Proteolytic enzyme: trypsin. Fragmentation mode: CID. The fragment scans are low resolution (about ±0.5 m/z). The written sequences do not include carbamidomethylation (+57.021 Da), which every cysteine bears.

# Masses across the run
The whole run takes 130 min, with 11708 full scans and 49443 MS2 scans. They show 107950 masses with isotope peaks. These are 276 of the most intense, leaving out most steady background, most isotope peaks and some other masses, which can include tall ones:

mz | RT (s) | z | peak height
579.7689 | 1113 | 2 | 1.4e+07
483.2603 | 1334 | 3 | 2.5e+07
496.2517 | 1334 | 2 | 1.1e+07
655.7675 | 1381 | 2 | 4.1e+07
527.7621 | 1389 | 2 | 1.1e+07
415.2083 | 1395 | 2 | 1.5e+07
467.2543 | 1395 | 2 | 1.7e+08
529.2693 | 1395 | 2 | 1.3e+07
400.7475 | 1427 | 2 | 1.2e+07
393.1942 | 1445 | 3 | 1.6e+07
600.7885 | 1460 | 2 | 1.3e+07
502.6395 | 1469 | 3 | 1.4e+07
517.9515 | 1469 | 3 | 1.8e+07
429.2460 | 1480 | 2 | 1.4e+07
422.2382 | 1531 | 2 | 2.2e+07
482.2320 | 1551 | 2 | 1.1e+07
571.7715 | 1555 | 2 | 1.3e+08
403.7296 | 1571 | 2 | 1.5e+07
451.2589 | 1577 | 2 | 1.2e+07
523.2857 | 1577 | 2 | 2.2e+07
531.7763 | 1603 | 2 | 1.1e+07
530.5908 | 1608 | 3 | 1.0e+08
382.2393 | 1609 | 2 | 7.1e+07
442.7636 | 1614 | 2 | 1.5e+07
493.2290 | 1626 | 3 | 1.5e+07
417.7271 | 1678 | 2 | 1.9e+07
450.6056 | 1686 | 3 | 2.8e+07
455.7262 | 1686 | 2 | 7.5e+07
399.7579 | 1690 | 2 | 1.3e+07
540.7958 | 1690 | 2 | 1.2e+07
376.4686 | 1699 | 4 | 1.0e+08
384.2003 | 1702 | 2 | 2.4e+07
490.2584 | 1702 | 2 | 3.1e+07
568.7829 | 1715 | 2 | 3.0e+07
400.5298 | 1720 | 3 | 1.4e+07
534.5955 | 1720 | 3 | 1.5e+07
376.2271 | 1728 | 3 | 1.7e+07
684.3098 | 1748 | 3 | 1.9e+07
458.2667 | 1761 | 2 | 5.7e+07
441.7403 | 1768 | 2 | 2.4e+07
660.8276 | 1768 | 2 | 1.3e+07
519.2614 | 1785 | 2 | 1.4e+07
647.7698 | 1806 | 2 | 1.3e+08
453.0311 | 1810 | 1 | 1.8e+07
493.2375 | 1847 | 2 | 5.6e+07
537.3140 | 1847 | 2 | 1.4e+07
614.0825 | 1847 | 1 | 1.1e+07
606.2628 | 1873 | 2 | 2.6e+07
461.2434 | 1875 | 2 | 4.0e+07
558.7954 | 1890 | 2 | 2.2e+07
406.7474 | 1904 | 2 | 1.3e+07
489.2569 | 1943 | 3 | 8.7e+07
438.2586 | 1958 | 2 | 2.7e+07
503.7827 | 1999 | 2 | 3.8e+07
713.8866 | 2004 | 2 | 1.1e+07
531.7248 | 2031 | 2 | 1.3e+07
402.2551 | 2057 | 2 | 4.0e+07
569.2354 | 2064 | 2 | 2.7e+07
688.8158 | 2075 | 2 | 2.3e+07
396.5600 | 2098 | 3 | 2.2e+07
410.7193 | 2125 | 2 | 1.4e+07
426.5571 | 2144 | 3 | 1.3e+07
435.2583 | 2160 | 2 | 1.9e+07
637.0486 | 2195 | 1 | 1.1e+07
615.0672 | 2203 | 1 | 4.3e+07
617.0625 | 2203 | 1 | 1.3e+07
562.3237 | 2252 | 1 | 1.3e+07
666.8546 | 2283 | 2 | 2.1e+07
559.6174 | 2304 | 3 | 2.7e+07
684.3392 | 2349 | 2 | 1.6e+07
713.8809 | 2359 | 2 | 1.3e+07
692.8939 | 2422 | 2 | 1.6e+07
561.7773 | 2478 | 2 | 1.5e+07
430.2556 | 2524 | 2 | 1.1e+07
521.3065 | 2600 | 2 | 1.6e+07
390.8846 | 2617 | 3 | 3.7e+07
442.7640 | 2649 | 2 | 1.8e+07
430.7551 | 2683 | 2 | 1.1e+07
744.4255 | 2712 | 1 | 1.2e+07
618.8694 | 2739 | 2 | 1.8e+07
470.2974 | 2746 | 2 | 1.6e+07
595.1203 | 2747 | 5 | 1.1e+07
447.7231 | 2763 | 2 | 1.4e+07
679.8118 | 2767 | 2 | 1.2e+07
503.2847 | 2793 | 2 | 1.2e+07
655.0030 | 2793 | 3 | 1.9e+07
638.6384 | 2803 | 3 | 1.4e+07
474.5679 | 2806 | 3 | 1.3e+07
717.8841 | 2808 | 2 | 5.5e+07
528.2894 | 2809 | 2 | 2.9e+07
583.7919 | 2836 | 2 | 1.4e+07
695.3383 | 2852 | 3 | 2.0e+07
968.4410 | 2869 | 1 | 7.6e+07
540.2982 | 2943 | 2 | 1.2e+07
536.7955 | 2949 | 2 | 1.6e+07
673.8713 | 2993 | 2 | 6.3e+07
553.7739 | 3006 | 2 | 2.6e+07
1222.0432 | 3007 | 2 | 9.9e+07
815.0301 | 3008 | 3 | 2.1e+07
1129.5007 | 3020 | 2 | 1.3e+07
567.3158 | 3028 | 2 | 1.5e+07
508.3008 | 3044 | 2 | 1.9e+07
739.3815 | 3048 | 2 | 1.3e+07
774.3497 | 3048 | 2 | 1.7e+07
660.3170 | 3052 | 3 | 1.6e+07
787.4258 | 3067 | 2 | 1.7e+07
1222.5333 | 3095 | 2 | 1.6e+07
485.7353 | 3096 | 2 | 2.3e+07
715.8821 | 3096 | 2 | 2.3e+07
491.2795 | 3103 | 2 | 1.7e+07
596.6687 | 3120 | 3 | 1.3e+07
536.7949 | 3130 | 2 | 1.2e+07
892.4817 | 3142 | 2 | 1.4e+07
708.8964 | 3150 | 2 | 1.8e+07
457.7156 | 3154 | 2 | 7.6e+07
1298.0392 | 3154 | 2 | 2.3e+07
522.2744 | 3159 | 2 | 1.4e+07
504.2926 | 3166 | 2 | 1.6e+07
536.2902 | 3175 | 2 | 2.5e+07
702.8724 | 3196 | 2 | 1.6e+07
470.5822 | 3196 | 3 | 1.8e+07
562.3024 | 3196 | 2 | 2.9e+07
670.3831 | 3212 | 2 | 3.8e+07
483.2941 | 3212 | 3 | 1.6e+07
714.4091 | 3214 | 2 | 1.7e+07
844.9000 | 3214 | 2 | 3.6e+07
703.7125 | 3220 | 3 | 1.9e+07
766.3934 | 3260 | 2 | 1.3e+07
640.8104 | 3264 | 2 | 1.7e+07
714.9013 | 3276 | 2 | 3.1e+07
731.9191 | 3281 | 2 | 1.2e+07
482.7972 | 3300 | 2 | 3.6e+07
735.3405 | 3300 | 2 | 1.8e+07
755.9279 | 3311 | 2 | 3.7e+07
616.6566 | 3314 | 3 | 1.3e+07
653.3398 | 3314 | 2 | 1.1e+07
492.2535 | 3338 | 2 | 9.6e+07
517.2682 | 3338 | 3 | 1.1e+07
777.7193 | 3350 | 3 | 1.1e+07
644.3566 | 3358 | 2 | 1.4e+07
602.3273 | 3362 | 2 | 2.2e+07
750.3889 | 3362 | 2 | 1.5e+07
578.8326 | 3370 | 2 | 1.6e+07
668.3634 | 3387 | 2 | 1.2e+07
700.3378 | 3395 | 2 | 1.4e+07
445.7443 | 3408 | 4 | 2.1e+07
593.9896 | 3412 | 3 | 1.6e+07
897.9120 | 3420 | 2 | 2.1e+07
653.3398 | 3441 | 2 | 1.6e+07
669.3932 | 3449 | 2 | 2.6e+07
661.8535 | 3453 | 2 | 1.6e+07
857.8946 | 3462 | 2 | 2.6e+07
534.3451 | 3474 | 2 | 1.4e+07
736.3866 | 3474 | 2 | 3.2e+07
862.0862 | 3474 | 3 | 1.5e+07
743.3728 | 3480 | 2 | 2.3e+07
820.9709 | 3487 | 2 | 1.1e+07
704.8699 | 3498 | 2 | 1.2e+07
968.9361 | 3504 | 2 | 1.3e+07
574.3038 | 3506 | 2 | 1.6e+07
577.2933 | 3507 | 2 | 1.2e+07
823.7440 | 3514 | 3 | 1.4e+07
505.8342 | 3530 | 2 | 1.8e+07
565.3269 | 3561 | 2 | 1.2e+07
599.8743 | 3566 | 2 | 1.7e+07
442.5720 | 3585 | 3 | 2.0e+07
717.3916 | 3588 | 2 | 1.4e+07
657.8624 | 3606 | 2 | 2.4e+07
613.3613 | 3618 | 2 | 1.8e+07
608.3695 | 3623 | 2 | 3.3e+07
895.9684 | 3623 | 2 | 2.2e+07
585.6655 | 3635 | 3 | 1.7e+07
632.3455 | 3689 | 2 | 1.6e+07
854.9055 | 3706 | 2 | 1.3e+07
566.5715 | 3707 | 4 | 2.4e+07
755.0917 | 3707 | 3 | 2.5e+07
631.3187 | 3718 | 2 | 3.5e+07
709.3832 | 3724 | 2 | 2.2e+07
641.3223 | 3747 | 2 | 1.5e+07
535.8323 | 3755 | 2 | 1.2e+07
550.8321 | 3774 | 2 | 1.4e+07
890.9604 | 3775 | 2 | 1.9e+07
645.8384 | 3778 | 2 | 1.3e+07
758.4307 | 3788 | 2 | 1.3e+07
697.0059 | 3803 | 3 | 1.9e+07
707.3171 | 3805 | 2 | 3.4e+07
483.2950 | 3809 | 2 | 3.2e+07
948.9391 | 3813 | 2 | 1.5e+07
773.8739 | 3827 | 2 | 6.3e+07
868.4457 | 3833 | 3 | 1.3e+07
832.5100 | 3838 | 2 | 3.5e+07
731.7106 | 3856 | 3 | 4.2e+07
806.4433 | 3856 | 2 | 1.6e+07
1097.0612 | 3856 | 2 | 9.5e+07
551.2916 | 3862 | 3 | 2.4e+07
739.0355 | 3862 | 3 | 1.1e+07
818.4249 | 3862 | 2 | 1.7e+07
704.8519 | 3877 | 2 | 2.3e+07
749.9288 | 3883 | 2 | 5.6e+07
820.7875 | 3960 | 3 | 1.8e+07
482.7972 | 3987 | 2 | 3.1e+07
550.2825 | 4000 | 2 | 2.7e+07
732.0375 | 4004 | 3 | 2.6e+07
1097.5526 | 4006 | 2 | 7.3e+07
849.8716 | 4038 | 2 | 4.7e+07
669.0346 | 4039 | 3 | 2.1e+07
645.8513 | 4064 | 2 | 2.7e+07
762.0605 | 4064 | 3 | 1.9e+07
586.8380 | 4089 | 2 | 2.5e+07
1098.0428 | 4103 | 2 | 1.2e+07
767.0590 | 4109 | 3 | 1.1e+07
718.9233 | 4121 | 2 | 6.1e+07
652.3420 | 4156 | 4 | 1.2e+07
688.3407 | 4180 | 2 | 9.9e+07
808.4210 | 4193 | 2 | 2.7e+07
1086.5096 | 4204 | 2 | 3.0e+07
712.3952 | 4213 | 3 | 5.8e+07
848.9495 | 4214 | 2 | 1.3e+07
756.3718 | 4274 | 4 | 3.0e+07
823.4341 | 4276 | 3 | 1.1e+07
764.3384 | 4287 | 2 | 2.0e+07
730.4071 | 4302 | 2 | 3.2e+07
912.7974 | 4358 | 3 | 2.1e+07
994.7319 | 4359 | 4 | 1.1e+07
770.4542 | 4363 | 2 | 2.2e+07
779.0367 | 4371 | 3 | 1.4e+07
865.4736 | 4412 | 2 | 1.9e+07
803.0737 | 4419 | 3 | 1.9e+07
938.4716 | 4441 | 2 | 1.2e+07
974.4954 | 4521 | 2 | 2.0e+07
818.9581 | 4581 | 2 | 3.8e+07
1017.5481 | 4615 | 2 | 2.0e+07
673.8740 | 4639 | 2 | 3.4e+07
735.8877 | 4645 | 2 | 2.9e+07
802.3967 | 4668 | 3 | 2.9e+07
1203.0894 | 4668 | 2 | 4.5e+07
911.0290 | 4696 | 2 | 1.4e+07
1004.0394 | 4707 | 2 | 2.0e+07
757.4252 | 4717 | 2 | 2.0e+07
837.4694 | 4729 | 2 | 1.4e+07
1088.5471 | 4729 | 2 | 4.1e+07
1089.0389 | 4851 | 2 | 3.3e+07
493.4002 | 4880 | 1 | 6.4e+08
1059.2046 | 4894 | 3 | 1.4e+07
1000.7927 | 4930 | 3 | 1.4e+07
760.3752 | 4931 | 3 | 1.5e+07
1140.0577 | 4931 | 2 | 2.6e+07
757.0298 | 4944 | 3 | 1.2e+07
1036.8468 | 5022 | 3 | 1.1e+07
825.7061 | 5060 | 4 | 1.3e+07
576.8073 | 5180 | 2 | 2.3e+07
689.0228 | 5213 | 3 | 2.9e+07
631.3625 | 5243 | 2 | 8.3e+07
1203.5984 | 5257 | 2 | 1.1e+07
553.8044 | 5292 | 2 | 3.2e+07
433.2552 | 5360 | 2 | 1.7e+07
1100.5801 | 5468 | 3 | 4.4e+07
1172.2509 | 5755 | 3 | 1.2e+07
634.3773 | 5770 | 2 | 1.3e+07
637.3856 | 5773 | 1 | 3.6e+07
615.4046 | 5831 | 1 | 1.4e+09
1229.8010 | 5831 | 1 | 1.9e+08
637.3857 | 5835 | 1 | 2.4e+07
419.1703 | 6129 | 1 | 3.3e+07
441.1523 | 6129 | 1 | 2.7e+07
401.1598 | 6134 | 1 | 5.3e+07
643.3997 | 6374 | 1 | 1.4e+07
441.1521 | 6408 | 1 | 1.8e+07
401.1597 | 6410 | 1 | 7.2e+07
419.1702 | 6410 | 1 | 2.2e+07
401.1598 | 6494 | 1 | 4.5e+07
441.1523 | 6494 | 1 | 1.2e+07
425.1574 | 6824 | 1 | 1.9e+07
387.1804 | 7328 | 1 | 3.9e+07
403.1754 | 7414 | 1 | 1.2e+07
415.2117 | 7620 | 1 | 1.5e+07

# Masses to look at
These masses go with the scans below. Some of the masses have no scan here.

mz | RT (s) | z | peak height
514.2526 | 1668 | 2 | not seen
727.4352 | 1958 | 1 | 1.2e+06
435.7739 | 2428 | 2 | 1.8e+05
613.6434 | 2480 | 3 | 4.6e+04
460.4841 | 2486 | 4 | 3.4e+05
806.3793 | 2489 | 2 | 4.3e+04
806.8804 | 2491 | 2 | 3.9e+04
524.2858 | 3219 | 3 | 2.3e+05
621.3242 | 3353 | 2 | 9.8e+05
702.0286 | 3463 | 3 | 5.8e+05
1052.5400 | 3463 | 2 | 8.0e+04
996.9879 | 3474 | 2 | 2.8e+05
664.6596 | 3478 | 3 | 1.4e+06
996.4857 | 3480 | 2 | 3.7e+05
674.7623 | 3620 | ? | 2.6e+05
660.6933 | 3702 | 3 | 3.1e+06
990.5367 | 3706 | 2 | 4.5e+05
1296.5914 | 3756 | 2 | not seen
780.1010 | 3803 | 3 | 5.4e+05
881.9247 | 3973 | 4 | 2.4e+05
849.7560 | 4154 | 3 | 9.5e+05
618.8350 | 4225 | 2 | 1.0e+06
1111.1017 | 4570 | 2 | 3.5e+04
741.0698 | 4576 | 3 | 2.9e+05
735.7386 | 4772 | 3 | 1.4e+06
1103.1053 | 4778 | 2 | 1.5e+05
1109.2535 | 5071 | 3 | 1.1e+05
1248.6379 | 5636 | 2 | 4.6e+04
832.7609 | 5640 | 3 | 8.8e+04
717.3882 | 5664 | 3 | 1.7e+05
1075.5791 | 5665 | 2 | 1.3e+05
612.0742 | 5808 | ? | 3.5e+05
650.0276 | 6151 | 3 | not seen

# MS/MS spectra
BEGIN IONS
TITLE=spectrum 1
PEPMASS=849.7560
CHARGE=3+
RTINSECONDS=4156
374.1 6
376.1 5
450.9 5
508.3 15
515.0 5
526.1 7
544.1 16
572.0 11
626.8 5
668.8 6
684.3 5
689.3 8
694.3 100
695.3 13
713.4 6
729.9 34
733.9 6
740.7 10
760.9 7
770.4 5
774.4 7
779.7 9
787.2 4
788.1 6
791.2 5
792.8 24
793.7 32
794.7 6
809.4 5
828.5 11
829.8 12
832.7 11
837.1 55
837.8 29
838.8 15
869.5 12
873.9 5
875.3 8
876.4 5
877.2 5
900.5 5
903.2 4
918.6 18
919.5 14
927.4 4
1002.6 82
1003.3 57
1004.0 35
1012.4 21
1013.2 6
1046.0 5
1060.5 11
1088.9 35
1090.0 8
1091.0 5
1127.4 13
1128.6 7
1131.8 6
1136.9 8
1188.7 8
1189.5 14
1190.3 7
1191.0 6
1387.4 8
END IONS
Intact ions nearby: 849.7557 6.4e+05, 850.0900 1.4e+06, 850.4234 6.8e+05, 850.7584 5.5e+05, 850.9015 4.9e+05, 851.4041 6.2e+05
Candidate peptides:
1) GLGGSGDPAYPGGPLFNPLGFGKDEK [very likely]
Fragment assignments:
y16²⁺	837.1
y17²⁺	918.6
y19²⁺	1002.6
y21²⁺	1088.9
y24²⁺	1189.5
y3-NH3	374.1
b9-H2O	694.3
b16-H2O²⁺	713.4
b17-H2O²⁺	770.4
b7 or b13²⁺	544.1
b17²⁺ or y15-H2O²⁺	779.7
b9-H2O+i	695.3

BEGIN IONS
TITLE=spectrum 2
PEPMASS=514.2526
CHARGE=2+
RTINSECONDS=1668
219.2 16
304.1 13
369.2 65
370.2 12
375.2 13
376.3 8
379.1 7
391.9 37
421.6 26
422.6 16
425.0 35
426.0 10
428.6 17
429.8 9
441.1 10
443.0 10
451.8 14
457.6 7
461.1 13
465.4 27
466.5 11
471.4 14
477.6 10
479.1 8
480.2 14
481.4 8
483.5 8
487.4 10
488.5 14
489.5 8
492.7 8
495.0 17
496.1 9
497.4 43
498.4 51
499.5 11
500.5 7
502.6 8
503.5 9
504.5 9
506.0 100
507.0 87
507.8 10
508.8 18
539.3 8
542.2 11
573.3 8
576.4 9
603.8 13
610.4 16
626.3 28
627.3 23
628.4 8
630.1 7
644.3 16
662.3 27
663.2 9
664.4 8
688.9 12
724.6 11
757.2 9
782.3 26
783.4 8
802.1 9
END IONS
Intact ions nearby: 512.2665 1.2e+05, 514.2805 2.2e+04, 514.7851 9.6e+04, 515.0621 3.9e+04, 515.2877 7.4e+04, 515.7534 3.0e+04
Candidate peptides: none found

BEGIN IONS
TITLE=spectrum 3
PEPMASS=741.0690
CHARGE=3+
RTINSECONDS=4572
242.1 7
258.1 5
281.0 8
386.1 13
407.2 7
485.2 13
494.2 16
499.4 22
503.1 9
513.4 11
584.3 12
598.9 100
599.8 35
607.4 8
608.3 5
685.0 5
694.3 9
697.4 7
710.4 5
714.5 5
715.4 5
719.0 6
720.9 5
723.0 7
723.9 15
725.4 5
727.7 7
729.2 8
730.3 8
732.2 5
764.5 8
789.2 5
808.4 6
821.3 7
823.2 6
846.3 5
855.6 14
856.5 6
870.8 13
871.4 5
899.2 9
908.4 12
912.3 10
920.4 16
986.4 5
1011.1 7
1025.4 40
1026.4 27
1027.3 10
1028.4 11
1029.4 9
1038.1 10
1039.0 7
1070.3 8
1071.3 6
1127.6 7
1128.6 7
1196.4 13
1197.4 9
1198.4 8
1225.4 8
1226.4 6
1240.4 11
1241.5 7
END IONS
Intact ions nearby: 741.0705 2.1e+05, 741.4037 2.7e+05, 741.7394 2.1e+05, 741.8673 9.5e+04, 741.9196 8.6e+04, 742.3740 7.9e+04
Candidate peptides:
1) NSLLLYHAIPIYESISM[Oxidation]LK [near certain]
Fragment assignments:
y3	407.2
y4	494.2
y6	694.3
y7	823.2
y8	986.4
y10	1196.4
y10²⁺	598.9
b8	912.3
b9	1025.4
b9²⁺	513.4
b16²⁺	908.4
b18²⁺	1038.1
y2-H2O	242.1
b15-H2O²⁺	855.6
b9+i	1026.4
y10+i	1197.4

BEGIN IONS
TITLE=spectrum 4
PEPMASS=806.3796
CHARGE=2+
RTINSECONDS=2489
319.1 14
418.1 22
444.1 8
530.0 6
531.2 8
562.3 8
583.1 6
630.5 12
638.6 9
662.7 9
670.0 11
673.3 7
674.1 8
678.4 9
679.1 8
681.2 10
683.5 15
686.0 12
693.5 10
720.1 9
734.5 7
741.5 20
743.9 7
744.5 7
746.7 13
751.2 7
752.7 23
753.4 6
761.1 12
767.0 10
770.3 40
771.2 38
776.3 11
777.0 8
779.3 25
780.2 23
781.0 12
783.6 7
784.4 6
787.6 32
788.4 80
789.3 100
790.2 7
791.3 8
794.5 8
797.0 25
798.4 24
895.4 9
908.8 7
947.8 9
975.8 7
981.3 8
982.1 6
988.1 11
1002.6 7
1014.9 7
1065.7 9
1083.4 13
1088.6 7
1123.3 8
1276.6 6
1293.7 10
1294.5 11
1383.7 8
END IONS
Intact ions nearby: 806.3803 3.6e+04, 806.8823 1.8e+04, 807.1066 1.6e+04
Candidate peptides:
1) VEDGETSDTFIVSGR [very likely]
Fragment assignments:
y3	319.1
y4	418.1
y5	531.2
y6	678.4
y7	779.3
y9	981.3
y13	1383.7
b5	530.0
b12	1293.7

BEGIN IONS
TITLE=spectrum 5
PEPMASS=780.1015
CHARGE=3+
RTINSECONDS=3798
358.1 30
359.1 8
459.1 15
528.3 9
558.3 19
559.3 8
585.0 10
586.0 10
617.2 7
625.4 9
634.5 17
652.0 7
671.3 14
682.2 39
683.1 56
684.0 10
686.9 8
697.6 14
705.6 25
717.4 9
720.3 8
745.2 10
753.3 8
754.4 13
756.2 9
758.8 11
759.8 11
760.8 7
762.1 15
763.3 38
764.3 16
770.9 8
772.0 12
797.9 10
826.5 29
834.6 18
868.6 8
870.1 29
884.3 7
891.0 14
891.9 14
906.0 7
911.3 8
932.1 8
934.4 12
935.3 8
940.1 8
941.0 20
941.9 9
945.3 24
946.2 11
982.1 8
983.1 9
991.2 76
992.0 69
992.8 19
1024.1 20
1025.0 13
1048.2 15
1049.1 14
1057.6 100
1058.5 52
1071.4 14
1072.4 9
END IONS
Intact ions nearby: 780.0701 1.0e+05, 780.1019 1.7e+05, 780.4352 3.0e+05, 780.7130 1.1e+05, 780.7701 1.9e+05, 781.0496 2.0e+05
Candidate peptides:
1) LTAEIGDKVQIVGDDLLVTNPK [near certain]
Fragment assignments:
y3	358.1
y4	459.1
y5	558.3
y6	671.3
y10	1071.4
y11²⁺	586.0
y17²⁺	906.0
b11²⁺	585.0
b12²⁺	634.5
b14²⁺	720.3
b16²⁺	834.6
b17²⁺	891.0
b19²⁺	991.2
b20²⁺	1048.2
b7-H2O	682.2
b5 or b10²⁺	528.3
y3+i	359.1
y5+i	559.3
y10+i	1072.4

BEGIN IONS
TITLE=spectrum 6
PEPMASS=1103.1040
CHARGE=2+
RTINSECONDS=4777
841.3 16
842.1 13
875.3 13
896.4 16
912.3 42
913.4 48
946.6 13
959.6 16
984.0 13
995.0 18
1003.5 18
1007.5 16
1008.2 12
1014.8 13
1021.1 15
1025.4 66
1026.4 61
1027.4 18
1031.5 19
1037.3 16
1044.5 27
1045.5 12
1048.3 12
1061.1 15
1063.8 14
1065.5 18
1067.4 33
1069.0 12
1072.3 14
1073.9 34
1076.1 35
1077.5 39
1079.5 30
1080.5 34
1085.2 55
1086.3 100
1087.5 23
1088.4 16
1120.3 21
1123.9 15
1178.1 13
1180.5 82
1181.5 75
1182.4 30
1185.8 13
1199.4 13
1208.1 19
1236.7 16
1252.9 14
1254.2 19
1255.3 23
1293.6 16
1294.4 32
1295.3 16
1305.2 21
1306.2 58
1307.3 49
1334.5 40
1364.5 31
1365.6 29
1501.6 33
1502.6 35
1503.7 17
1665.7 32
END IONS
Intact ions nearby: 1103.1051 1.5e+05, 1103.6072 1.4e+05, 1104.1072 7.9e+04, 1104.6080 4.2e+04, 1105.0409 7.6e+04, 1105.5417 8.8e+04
Relative to scan 3, this peptide measures about 15.99 Da lighter. Shared peaks include that scan's b8 and b9. Shifted by that mass: scan 3's y10 to 1180.5.
Candidate peptides:
1) NSLLLYHAIPIYESISMLK [toss-up]
Fragment assignments:
y10	1180.5
y11	1293.6
y12	1364.5
y13	1501.6
b7	841.3
b8	912.3
b9	1025.4
b9-H2O	1007.5
y10+i	1181.5
y12+i	1365.6
y13+i	1502.6

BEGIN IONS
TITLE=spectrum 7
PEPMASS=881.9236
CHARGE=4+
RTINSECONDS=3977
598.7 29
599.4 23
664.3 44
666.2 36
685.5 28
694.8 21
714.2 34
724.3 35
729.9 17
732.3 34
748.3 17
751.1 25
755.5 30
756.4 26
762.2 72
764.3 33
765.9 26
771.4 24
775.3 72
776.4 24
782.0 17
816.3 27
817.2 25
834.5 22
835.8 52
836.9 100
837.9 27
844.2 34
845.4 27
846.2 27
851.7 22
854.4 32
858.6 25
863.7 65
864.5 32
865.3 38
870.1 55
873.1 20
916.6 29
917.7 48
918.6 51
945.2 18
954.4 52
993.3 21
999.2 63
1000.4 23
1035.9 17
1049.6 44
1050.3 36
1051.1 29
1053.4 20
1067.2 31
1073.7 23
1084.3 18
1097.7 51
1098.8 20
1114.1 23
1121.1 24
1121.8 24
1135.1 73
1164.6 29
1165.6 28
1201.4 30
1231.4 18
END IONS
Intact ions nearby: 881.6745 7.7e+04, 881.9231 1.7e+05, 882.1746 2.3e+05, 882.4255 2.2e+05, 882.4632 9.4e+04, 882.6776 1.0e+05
Candidate peptides:
1) AAEANKENLAALMVTYPSTHGVYEEGIDEICK picked at isotope +1 [very likely]
Fragment assignments:
y5	664.3
y7	834.5
y16²⁺	917.7
y17²⁺	999.2
y18²⁺	1049.6
y20²⁺	1164.6
b21³⁺	724.3
b22²⁺	1135.1
b27³⁺	954.4
b7 or b14²⁺	714.2

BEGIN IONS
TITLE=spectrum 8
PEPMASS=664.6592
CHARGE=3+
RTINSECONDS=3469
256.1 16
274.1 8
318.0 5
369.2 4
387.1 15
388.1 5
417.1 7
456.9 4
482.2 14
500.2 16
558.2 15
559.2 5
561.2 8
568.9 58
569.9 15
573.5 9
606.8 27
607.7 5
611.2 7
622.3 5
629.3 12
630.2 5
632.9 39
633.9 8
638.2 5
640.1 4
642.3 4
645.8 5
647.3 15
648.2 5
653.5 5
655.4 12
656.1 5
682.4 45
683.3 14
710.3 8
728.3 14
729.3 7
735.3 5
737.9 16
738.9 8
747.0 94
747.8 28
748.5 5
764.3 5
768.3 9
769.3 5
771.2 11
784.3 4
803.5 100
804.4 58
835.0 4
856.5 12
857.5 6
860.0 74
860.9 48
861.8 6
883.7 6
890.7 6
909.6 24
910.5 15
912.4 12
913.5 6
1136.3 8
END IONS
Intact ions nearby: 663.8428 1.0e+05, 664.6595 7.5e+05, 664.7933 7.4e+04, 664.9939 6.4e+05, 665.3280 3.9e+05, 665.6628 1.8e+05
Candidate peptides:
1) SSVLLEVKPWDDETDMK [near certain]
Fragment assignments:
y9	1136.3
y9²⁺	568.9
y10²⁺	632.9
y11²⁺	682.4
y12²⁺	747.0
y13²⁺	803.5
y14²⁺	860.0
y15²⁺	909.6
y15³⁺	606.8
b3	274.1
b4	387.1
b5	500.2
b6	629.3
b7	728.3
b8	856.5
y12-H2O²⁺	737.9
b3-H2O	256.1
b4-H2O	369.2
b5-H2O	482.2
b6-H2O	611.2
b7-H2O	710.3
b4+i	388.1
b6+i	630.2
b7+i	729.3
b8+i	857.5

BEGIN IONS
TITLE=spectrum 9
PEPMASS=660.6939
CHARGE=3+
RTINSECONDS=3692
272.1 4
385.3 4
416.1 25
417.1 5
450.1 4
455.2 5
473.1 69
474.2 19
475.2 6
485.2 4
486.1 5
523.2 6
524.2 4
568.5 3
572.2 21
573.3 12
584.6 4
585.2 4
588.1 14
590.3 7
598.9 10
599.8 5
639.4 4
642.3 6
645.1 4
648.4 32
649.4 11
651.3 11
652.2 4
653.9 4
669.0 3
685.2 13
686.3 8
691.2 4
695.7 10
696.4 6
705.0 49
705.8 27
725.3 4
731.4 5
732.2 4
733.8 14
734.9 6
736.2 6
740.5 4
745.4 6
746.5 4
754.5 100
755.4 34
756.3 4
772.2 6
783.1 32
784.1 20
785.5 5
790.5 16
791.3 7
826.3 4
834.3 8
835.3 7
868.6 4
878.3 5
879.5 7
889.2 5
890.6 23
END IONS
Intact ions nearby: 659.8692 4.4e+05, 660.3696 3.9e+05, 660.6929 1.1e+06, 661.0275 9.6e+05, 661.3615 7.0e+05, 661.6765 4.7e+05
Candidate peptides:
1) NEN[Deamidated]GKEVPLTLVLVGPDGK [likely]
2) N[Deamidated]ENGKEVPLTLVLVGPDGK [long shot]
The site of the modification is ambiguous.
Fragment assignments (top candidate):
y4	416.1
y5	473.1
y6	572.2
y7	685.2
b7	772.2
b11²⁺	598.9
b12²⁺	648.4
b13²⁺	705.0
b14²⁺	754.5
y5-H2O	455.2
y15²⁺ or b15²⁺	783.1
y4+i	417.1
y5+i	474.2

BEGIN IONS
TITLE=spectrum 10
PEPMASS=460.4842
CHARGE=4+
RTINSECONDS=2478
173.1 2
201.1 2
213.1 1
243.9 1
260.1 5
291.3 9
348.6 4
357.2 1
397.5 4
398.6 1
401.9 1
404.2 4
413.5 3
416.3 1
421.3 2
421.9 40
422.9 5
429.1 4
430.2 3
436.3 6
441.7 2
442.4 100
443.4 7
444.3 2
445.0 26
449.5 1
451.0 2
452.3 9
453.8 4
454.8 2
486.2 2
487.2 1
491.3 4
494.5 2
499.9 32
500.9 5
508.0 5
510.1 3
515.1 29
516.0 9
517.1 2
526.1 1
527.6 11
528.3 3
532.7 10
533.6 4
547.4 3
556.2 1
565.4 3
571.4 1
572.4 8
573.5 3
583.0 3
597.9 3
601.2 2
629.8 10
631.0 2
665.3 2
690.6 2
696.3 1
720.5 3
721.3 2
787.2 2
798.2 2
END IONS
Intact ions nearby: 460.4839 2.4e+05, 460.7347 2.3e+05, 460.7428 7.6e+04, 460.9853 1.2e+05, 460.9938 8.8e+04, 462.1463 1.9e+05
Candidate peptides:
1) RGWDVREDEDALHLK [near certain]
Fragment assignments:
y2	260.1
y5²⁺	291.3
y11³⁺	442.4
y12²⁺	720.5
b4	515.1
b9²⁺	572.4
b10²⁺	629.8
b13³⁺	527.6
b4+i	516.0

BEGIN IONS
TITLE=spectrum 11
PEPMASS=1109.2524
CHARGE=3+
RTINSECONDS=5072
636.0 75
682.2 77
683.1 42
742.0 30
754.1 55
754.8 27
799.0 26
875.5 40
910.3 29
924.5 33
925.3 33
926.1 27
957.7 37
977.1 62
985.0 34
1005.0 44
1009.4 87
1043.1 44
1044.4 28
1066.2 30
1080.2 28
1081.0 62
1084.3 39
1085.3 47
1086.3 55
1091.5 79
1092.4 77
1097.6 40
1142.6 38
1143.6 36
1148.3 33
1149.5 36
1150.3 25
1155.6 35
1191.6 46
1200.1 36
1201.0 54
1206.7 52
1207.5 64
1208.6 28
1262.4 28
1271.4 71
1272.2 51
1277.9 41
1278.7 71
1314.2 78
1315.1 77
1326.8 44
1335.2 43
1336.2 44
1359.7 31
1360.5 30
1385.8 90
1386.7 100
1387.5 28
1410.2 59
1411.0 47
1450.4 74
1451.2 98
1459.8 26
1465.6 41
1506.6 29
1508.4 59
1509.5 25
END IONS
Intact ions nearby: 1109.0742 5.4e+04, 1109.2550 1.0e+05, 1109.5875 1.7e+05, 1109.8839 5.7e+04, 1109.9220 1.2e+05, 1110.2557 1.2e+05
Candidate peptides:
1) EALLETQEDESEGADILLVKPGLPYLDVIR [very likely]
Fragment assignments:
y7	875.5
y10	1142.6
y13²⁺	742.0
y21²⁺	1149.5
y22²⁺	1206.7
y23²⁺	1271.4
y24²⁺	1335.2
y25²⁺	1385.8
y25³⁺	924.5
y26²⁺	1450.4
y27²⁺	1506.6
y27³⁺	1005.0
y29³⁺	1066.2
y23-H2O²⁺	1262.4

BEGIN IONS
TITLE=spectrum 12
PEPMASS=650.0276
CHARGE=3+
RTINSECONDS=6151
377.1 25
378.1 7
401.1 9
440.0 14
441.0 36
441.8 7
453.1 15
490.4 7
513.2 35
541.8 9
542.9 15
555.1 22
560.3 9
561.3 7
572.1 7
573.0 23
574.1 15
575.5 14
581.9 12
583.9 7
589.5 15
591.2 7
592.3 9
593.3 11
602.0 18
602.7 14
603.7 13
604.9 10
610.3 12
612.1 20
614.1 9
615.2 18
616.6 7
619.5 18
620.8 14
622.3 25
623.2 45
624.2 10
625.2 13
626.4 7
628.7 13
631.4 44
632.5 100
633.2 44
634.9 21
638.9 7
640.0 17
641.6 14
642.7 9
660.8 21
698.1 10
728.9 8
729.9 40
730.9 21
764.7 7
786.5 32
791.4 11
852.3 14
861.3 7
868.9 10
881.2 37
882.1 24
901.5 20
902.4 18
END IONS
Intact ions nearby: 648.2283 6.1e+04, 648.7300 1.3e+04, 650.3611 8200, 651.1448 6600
Candidate peptides:
1) VLMENLAIEAFQVLMVK [very likely]
Fragment assignments:
y3	377.1
y4	490.4
b10²⁺	542.9
b13²⁺	729.9
b14²⁺	786.5
b15²⁺	852.3
b16²⁺	901.5
y5 or y10²⁺	589.5
y3+i	378.1

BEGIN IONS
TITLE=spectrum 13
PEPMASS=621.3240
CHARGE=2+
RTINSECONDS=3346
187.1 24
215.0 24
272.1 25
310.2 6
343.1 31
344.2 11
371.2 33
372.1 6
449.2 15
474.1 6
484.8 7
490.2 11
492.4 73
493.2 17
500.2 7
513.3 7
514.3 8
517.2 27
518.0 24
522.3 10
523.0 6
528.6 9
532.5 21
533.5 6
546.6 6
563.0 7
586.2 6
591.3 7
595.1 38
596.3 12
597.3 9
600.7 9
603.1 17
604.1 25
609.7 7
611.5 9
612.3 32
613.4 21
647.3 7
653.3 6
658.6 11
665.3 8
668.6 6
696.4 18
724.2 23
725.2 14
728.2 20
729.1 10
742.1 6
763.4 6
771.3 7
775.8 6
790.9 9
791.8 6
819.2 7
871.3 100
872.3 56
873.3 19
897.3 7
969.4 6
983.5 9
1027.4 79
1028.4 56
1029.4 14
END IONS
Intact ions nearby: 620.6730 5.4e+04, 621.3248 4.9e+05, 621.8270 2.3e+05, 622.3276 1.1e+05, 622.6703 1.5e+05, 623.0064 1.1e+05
Candidate peptides:
1) TLGVFEN[Deamidated]GIYK [very likely]
Fragment assignments:
y2	310.2
y5	595.1
y6	724.2
y7	871.3
y9	1027.4
y9²⁺	514.3
b2	215.0
b3	272.1
b4	371.2
b6	647.3
b8	819.2
b5-H2O	500.2
a2	187.1
a4	343.1
a5	490.2
p-H2O²⁺	612.3
b4+i	372.1
y5+i	596.3
y7+i	872.3
y9+i	1028.4

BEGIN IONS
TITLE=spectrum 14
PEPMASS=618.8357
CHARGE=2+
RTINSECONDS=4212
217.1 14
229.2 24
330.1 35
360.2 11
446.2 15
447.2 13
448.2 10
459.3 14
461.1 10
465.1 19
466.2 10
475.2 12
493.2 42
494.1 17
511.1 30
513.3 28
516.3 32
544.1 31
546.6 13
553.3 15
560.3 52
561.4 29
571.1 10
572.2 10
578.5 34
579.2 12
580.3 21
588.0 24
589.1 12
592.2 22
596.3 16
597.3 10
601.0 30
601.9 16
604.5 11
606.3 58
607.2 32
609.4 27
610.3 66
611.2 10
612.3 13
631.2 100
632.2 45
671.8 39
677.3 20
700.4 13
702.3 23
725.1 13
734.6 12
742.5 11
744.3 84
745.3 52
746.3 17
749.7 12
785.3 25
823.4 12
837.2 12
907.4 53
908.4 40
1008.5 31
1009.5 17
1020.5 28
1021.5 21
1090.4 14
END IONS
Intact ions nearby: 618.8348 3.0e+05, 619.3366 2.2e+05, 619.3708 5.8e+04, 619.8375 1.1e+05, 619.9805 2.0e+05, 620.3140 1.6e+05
Candidate peptides:
1) TDLYIANWLK [near certain]
Fragment assignments:
y3	446.2
y4	560.3
y5	631.2
y6	744.3
y7	907.4
y8	1020.5
b2	217.1
b3	330.1
b4	493.2
b5	606.3
b6	677.3
b9	1090.4
b4-H2O	475.2
a4	465.1
b4+i	494.1
y5+i	632.2
y6+i	745.3
y8+i	1021.5

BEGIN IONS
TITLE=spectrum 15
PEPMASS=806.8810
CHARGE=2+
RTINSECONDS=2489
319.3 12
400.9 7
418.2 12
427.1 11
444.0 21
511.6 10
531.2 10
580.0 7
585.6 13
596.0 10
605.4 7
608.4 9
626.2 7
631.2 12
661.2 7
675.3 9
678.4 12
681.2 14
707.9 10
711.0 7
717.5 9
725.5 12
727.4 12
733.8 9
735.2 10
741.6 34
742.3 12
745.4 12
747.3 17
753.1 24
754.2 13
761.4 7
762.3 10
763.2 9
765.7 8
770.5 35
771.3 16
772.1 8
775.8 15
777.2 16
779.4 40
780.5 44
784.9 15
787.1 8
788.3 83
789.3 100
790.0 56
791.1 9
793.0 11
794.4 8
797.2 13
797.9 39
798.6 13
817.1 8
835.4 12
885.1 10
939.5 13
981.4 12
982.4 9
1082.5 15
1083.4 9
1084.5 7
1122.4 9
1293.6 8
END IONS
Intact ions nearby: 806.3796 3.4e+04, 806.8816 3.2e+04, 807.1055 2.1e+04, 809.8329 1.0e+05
Candidate peptides:
1) VEDGETSDTFIVSGR picked at isotope +1 [near certain]
Fragment assignments:
y3	319.3
y4	418.2
y5	531.2
y6	678.4
y7	779.4
y9	981.4
y10	1082.5
b6	631.2
b12	1293.6
y6-NH3	661.2
y7-H2O	761.4
y7-NH3	762.3
p-H2O²⁺	797.2
y9+i	982.4
y10+i	1083.4

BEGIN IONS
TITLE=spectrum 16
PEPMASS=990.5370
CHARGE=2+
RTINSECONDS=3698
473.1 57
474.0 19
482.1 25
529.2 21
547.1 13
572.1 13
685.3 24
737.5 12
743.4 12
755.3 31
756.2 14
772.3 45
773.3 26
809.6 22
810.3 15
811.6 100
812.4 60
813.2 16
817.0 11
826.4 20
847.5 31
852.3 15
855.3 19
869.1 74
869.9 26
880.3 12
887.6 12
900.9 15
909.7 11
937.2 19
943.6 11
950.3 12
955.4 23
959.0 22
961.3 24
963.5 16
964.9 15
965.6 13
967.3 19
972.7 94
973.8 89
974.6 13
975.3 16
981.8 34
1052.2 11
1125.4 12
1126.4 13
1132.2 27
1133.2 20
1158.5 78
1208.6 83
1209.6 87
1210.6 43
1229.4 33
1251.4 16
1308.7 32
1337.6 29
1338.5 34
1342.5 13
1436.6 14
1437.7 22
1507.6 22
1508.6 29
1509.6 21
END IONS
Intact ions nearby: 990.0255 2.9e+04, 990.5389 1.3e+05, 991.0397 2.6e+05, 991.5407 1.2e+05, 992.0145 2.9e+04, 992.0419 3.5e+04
Candidate peptides:
1) NEN[Deamidated]GKEVPLTLVLVGPDGK [long shot]
Fragment assignments:
y5	473.1
y6	572.1
y7	685.3
y12	1208.6
y16²⁺	811.6
b7	772.3
b14	1507.6
b8-NH3	852.3
b8 or y17²⁺	869.1
p-H2O²⁺	981.8
y5+i	474.0
b7+i	773.3

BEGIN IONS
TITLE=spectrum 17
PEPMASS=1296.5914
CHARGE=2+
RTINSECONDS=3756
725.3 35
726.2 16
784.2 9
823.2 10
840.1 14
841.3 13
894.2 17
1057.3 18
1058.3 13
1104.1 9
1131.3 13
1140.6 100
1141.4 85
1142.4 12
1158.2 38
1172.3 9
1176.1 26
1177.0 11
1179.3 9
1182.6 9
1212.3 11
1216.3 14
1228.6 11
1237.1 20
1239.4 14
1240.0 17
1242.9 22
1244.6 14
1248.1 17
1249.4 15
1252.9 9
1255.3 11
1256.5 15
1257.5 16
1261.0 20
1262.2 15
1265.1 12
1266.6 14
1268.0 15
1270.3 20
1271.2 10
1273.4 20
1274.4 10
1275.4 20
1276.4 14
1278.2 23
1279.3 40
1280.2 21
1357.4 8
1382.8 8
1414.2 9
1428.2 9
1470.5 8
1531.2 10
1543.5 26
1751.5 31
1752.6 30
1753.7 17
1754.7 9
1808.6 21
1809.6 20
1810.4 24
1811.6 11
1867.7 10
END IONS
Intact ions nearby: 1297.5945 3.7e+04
Candidate peptides:
1) AGLAPSTWGPPGSGTNWDDGYGTTAR [very likely]
Fragment assignments:
y7	725.3
y8	840.1
y11	1255.3
y17	1751.5
y18	1808.6
y22²⁺	1140.6
y23²⁺	1176.1
y25²⁺	1261.0
b8	784.2
b19	1867.7
b9-H2O or y8-NH3	823.2
y7+i	726.2
y17+i	1752.6
y18+i	1809.6

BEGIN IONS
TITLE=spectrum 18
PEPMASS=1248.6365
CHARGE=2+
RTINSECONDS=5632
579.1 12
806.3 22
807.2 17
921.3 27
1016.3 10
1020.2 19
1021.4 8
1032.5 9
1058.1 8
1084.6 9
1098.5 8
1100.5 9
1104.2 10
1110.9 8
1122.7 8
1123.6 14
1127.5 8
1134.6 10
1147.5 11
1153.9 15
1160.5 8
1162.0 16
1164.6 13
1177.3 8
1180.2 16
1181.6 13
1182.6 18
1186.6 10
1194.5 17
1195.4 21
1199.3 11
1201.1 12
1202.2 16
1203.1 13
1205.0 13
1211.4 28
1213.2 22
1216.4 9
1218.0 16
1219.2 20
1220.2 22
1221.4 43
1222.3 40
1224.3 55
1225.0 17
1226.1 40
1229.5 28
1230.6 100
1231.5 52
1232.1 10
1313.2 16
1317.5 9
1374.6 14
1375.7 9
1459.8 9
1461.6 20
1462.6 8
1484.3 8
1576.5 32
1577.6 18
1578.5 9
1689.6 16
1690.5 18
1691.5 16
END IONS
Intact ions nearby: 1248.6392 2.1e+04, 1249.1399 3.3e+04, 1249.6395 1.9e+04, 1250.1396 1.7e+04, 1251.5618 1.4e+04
Candidate peptides:
1) FGEVNFIIDSGSPLVDGAVDGFLK [very likely]
Fragment assignments:
y5	579.1
y8	806.3
y9	921.3
y12	1230.6
y13	1317.5
y14	1374.6
y15	1461.6
y16	1576.5
y17	1689.6
y20²⁺	1032.5
b7	807.2
y12+i	1231.5
y14+i	1375.7
y15+i	1462.6
y16+i	1577.6

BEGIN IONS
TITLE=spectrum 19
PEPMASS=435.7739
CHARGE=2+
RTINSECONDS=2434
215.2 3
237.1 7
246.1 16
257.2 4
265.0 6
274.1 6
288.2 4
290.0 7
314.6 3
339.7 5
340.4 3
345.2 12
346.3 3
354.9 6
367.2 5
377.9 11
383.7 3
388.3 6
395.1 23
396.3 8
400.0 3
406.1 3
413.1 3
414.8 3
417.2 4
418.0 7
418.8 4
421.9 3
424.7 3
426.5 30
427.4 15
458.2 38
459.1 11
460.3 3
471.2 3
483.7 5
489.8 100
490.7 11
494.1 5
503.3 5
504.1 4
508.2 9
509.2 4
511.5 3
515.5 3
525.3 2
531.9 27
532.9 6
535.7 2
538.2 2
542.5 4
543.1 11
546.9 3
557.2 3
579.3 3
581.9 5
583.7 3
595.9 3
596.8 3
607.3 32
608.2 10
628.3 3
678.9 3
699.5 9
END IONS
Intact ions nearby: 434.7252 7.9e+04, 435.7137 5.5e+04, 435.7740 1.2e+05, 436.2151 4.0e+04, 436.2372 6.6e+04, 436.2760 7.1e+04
Candidate peptides: no reliable match

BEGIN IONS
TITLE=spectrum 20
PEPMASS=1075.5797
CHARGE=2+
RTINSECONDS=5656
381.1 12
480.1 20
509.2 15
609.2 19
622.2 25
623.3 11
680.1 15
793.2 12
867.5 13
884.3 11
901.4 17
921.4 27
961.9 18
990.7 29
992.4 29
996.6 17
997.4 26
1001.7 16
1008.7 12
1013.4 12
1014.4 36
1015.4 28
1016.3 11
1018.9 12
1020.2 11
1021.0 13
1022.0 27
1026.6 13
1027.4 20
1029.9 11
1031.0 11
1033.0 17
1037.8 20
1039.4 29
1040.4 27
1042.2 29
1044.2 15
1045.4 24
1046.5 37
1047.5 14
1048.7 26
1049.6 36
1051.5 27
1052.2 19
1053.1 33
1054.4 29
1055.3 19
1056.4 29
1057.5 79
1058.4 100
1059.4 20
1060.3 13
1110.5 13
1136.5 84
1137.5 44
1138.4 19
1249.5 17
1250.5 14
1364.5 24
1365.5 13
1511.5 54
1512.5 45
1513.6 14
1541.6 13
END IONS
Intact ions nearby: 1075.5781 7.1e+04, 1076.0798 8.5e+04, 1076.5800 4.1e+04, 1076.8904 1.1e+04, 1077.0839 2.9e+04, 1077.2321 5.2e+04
Candidate peptides:
1) GILAGNIFDLGSAQLAEVFSK [near certain]
Fragment assignments:
y3	381.1
y4	480.1
y5	609.2
y6	680.1
y7	793.2
y8	921.4
y9	992.4
y11	1136.5
y12	1249.5
y13	1364.5
y14	1511.5
b9	901.4
b10	1014.4
b16	1541.6
b6-NH3	509.2
b7-NH3	622.2
b9-NH3	884.3
b10-NH3	997.4
b11-NH3	1054.4
b7-NH3+i	623.3
b10+i	1015.4
b11-NH3+i	1055.3
y11+i	1137.5
y12+i	1250.5
y13+i	1365.5
y14+i	1512.5

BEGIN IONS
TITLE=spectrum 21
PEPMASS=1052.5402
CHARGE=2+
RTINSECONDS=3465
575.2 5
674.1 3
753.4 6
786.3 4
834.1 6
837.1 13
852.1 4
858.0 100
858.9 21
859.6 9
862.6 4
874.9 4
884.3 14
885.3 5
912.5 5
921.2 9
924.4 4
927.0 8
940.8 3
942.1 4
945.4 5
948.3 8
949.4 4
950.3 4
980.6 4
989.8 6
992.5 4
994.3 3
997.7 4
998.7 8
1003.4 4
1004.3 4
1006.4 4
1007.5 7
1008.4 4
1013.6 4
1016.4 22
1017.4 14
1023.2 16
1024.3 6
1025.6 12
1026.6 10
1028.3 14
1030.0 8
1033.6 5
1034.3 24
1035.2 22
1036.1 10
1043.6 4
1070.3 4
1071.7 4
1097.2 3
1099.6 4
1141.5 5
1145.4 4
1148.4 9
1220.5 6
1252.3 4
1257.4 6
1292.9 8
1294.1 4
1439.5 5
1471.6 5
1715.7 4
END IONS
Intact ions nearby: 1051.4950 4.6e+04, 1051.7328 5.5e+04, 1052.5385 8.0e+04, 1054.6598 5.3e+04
Candidate peptides:
1) VTEVNKDTFWPIVNAAGDK [very likely]
Fragment assignments:
y6	575.2
y7	674.1
y9	884.3
b7	786.3
b9	1034.3
b10	1220.5
b15²⁺	858.0
b9-H2O	1016.4
a9	1006.4
p-H2O²⁺	1043.6
y9+i	885.3

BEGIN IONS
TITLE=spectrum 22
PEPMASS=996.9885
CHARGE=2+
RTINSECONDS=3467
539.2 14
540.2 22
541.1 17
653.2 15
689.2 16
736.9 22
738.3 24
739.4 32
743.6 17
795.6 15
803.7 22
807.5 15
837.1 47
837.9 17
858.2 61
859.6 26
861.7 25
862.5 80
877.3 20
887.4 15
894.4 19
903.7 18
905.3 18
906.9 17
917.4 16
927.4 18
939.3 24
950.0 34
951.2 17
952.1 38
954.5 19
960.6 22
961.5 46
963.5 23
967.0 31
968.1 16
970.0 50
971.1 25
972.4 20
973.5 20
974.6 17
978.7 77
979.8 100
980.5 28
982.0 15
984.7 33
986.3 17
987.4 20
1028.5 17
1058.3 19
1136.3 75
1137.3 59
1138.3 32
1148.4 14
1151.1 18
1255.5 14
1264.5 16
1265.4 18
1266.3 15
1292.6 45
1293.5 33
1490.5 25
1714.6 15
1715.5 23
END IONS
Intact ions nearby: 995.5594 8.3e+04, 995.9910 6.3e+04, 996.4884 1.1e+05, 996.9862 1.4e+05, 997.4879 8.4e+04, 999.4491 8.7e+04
Candidate peptides:
1) SSVLLEVKPWDDETDMK picked at isotope +1 [long shot]
Fragment assignments:
y6	738.3
y9	1136.3
y10	1264.5
y13²⁺	803.7
b15²⁺	858.2
p-H2O²⁺	987.4
y9+i	1137.3

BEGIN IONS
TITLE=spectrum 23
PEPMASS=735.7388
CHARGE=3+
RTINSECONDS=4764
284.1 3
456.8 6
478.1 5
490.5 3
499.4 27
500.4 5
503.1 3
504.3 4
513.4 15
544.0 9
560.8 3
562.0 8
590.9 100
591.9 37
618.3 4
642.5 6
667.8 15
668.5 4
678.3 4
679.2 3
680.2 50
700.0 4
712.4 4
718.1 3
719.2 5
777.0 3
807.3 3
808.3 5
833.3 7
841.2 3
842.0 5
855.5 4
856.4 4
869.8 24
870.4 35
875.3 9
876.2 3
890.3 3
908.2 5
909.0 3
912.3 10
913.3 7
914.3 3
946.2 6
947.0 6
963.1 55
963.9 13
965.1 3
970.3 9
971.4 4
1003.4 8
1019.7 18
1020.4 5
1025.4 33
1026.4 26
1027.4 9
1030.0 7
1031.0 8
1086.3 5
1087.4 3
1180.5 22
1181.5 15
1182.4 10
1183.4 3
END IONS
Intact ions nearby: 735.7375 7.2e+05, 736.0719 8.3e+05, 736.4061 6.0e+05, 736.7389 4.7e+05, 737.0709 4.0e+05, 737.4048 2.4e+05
Compared with scan 3, this peptide measures about 15.99 Da lighter. Shared peaks include scan 3's b8, b9 and b9²⁺. Moved by the same mass, divided by the ion's charge: that scan's b18²⁺ to 1030.0, y4 to 478.1, y6 to 678.3, y7 to 807.3, y8 to 970.3.
Candidate peptides:
1) NSLLLYHAIPIYESISMLK [near certain]
Fragment assignments:
y4	478.1
y6	678.3
y7	807.3
y8	970.3
y10	1180.5
y10²⁺	590.9
b7	841.2
b8	912.3
b9	1025.4
b9²⁺	513.4
b11²⁺	618.3
b18²⁺	1030.0
b8+i	913.3
y8+i	971.4
b9+i	1026.4
y10+i	1181.5

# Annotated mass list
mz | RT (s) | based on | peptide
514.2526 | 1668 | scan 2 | unlabelled
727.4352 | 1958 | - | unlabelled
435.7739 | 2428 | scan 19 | unlabelled
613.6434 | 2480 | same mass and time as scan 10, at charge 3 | RGWDVREDEDALHLK
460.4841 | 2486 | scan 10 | RGWDVREDEDALHLK
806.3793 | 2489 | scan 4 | VEDGETSDTFIVSGR
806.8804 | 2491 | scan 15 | VEDGETSDTFIVSGR picked at isotope +1
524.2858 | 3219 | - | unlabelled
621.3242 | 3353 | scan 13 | TLGVFEN[Deamidated]GIYK
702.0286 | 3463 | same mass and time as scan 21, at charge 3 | VTEVNKDTFWPIVNAAGDK
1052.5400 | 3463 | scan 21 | VTEVNKDTFWPIVNAAGDK
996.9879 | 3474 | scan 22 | SSVLLEVKPWDDETDMK picked at isotope +1 (only a guess)
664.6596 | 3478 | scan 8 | SSVLLEVKPWDDETDMK
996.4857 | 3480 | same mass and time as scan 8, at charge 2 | SSVLLEVKPWDDETDMK
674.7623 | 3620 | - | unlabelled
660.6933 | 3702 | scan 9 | NEN[Deamidated]GKEVPLTLVLVGPDGK (site uncertain)
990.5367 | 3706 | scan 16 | NEN[Deamidated]GKEVPLTLVLVGPDGK (only a guess)
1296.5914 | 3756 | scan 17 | AGLAPSTWGPPGSGTNWDDGYGTTAR
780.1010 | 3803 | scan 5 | LTAEIGDKVQIVGDDLLVTNPK
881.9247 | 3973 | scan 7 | AAEANKENLAALMVTYPSTHGVYEEGIDEICK picked at isotope +1
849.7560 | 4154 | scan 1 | GLGGSGDPAYPGGPLFNPLGFGKDEK
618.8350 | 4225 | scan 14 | TDLYIANWLK
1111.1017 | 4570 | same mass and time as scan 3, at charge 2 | NSLLLYHAIPIYESISM[Oxidation]LK
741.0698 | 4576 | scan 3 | NSLLLYHAIPIYESISM[Oxidation]LK
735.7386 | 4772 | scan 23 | NSLLLYHAIPIYESISMLK
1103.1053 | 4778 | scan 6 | NSLLLYHAIPIYESISMLK (uncertain)
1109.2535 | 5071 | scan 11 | EALLETQEDESEGADILLVKPGLPYLDVIR
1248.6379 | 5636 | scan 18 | FGEVNFIIDSGSPLVDGAVDGFLK
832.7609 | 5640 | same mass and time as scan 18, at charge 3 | FGEVNFIIDSGSPLVDGAVDGFLK
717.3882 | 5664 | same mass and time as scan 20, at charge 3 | GILAGNIFDLGSAQLAEVFSK
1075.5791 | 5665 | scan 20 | GILAGNIFDLGSAQLAEVFSK
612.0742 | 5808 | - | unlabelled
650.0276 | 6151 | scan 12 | VLMENLAIEAFQVLMVK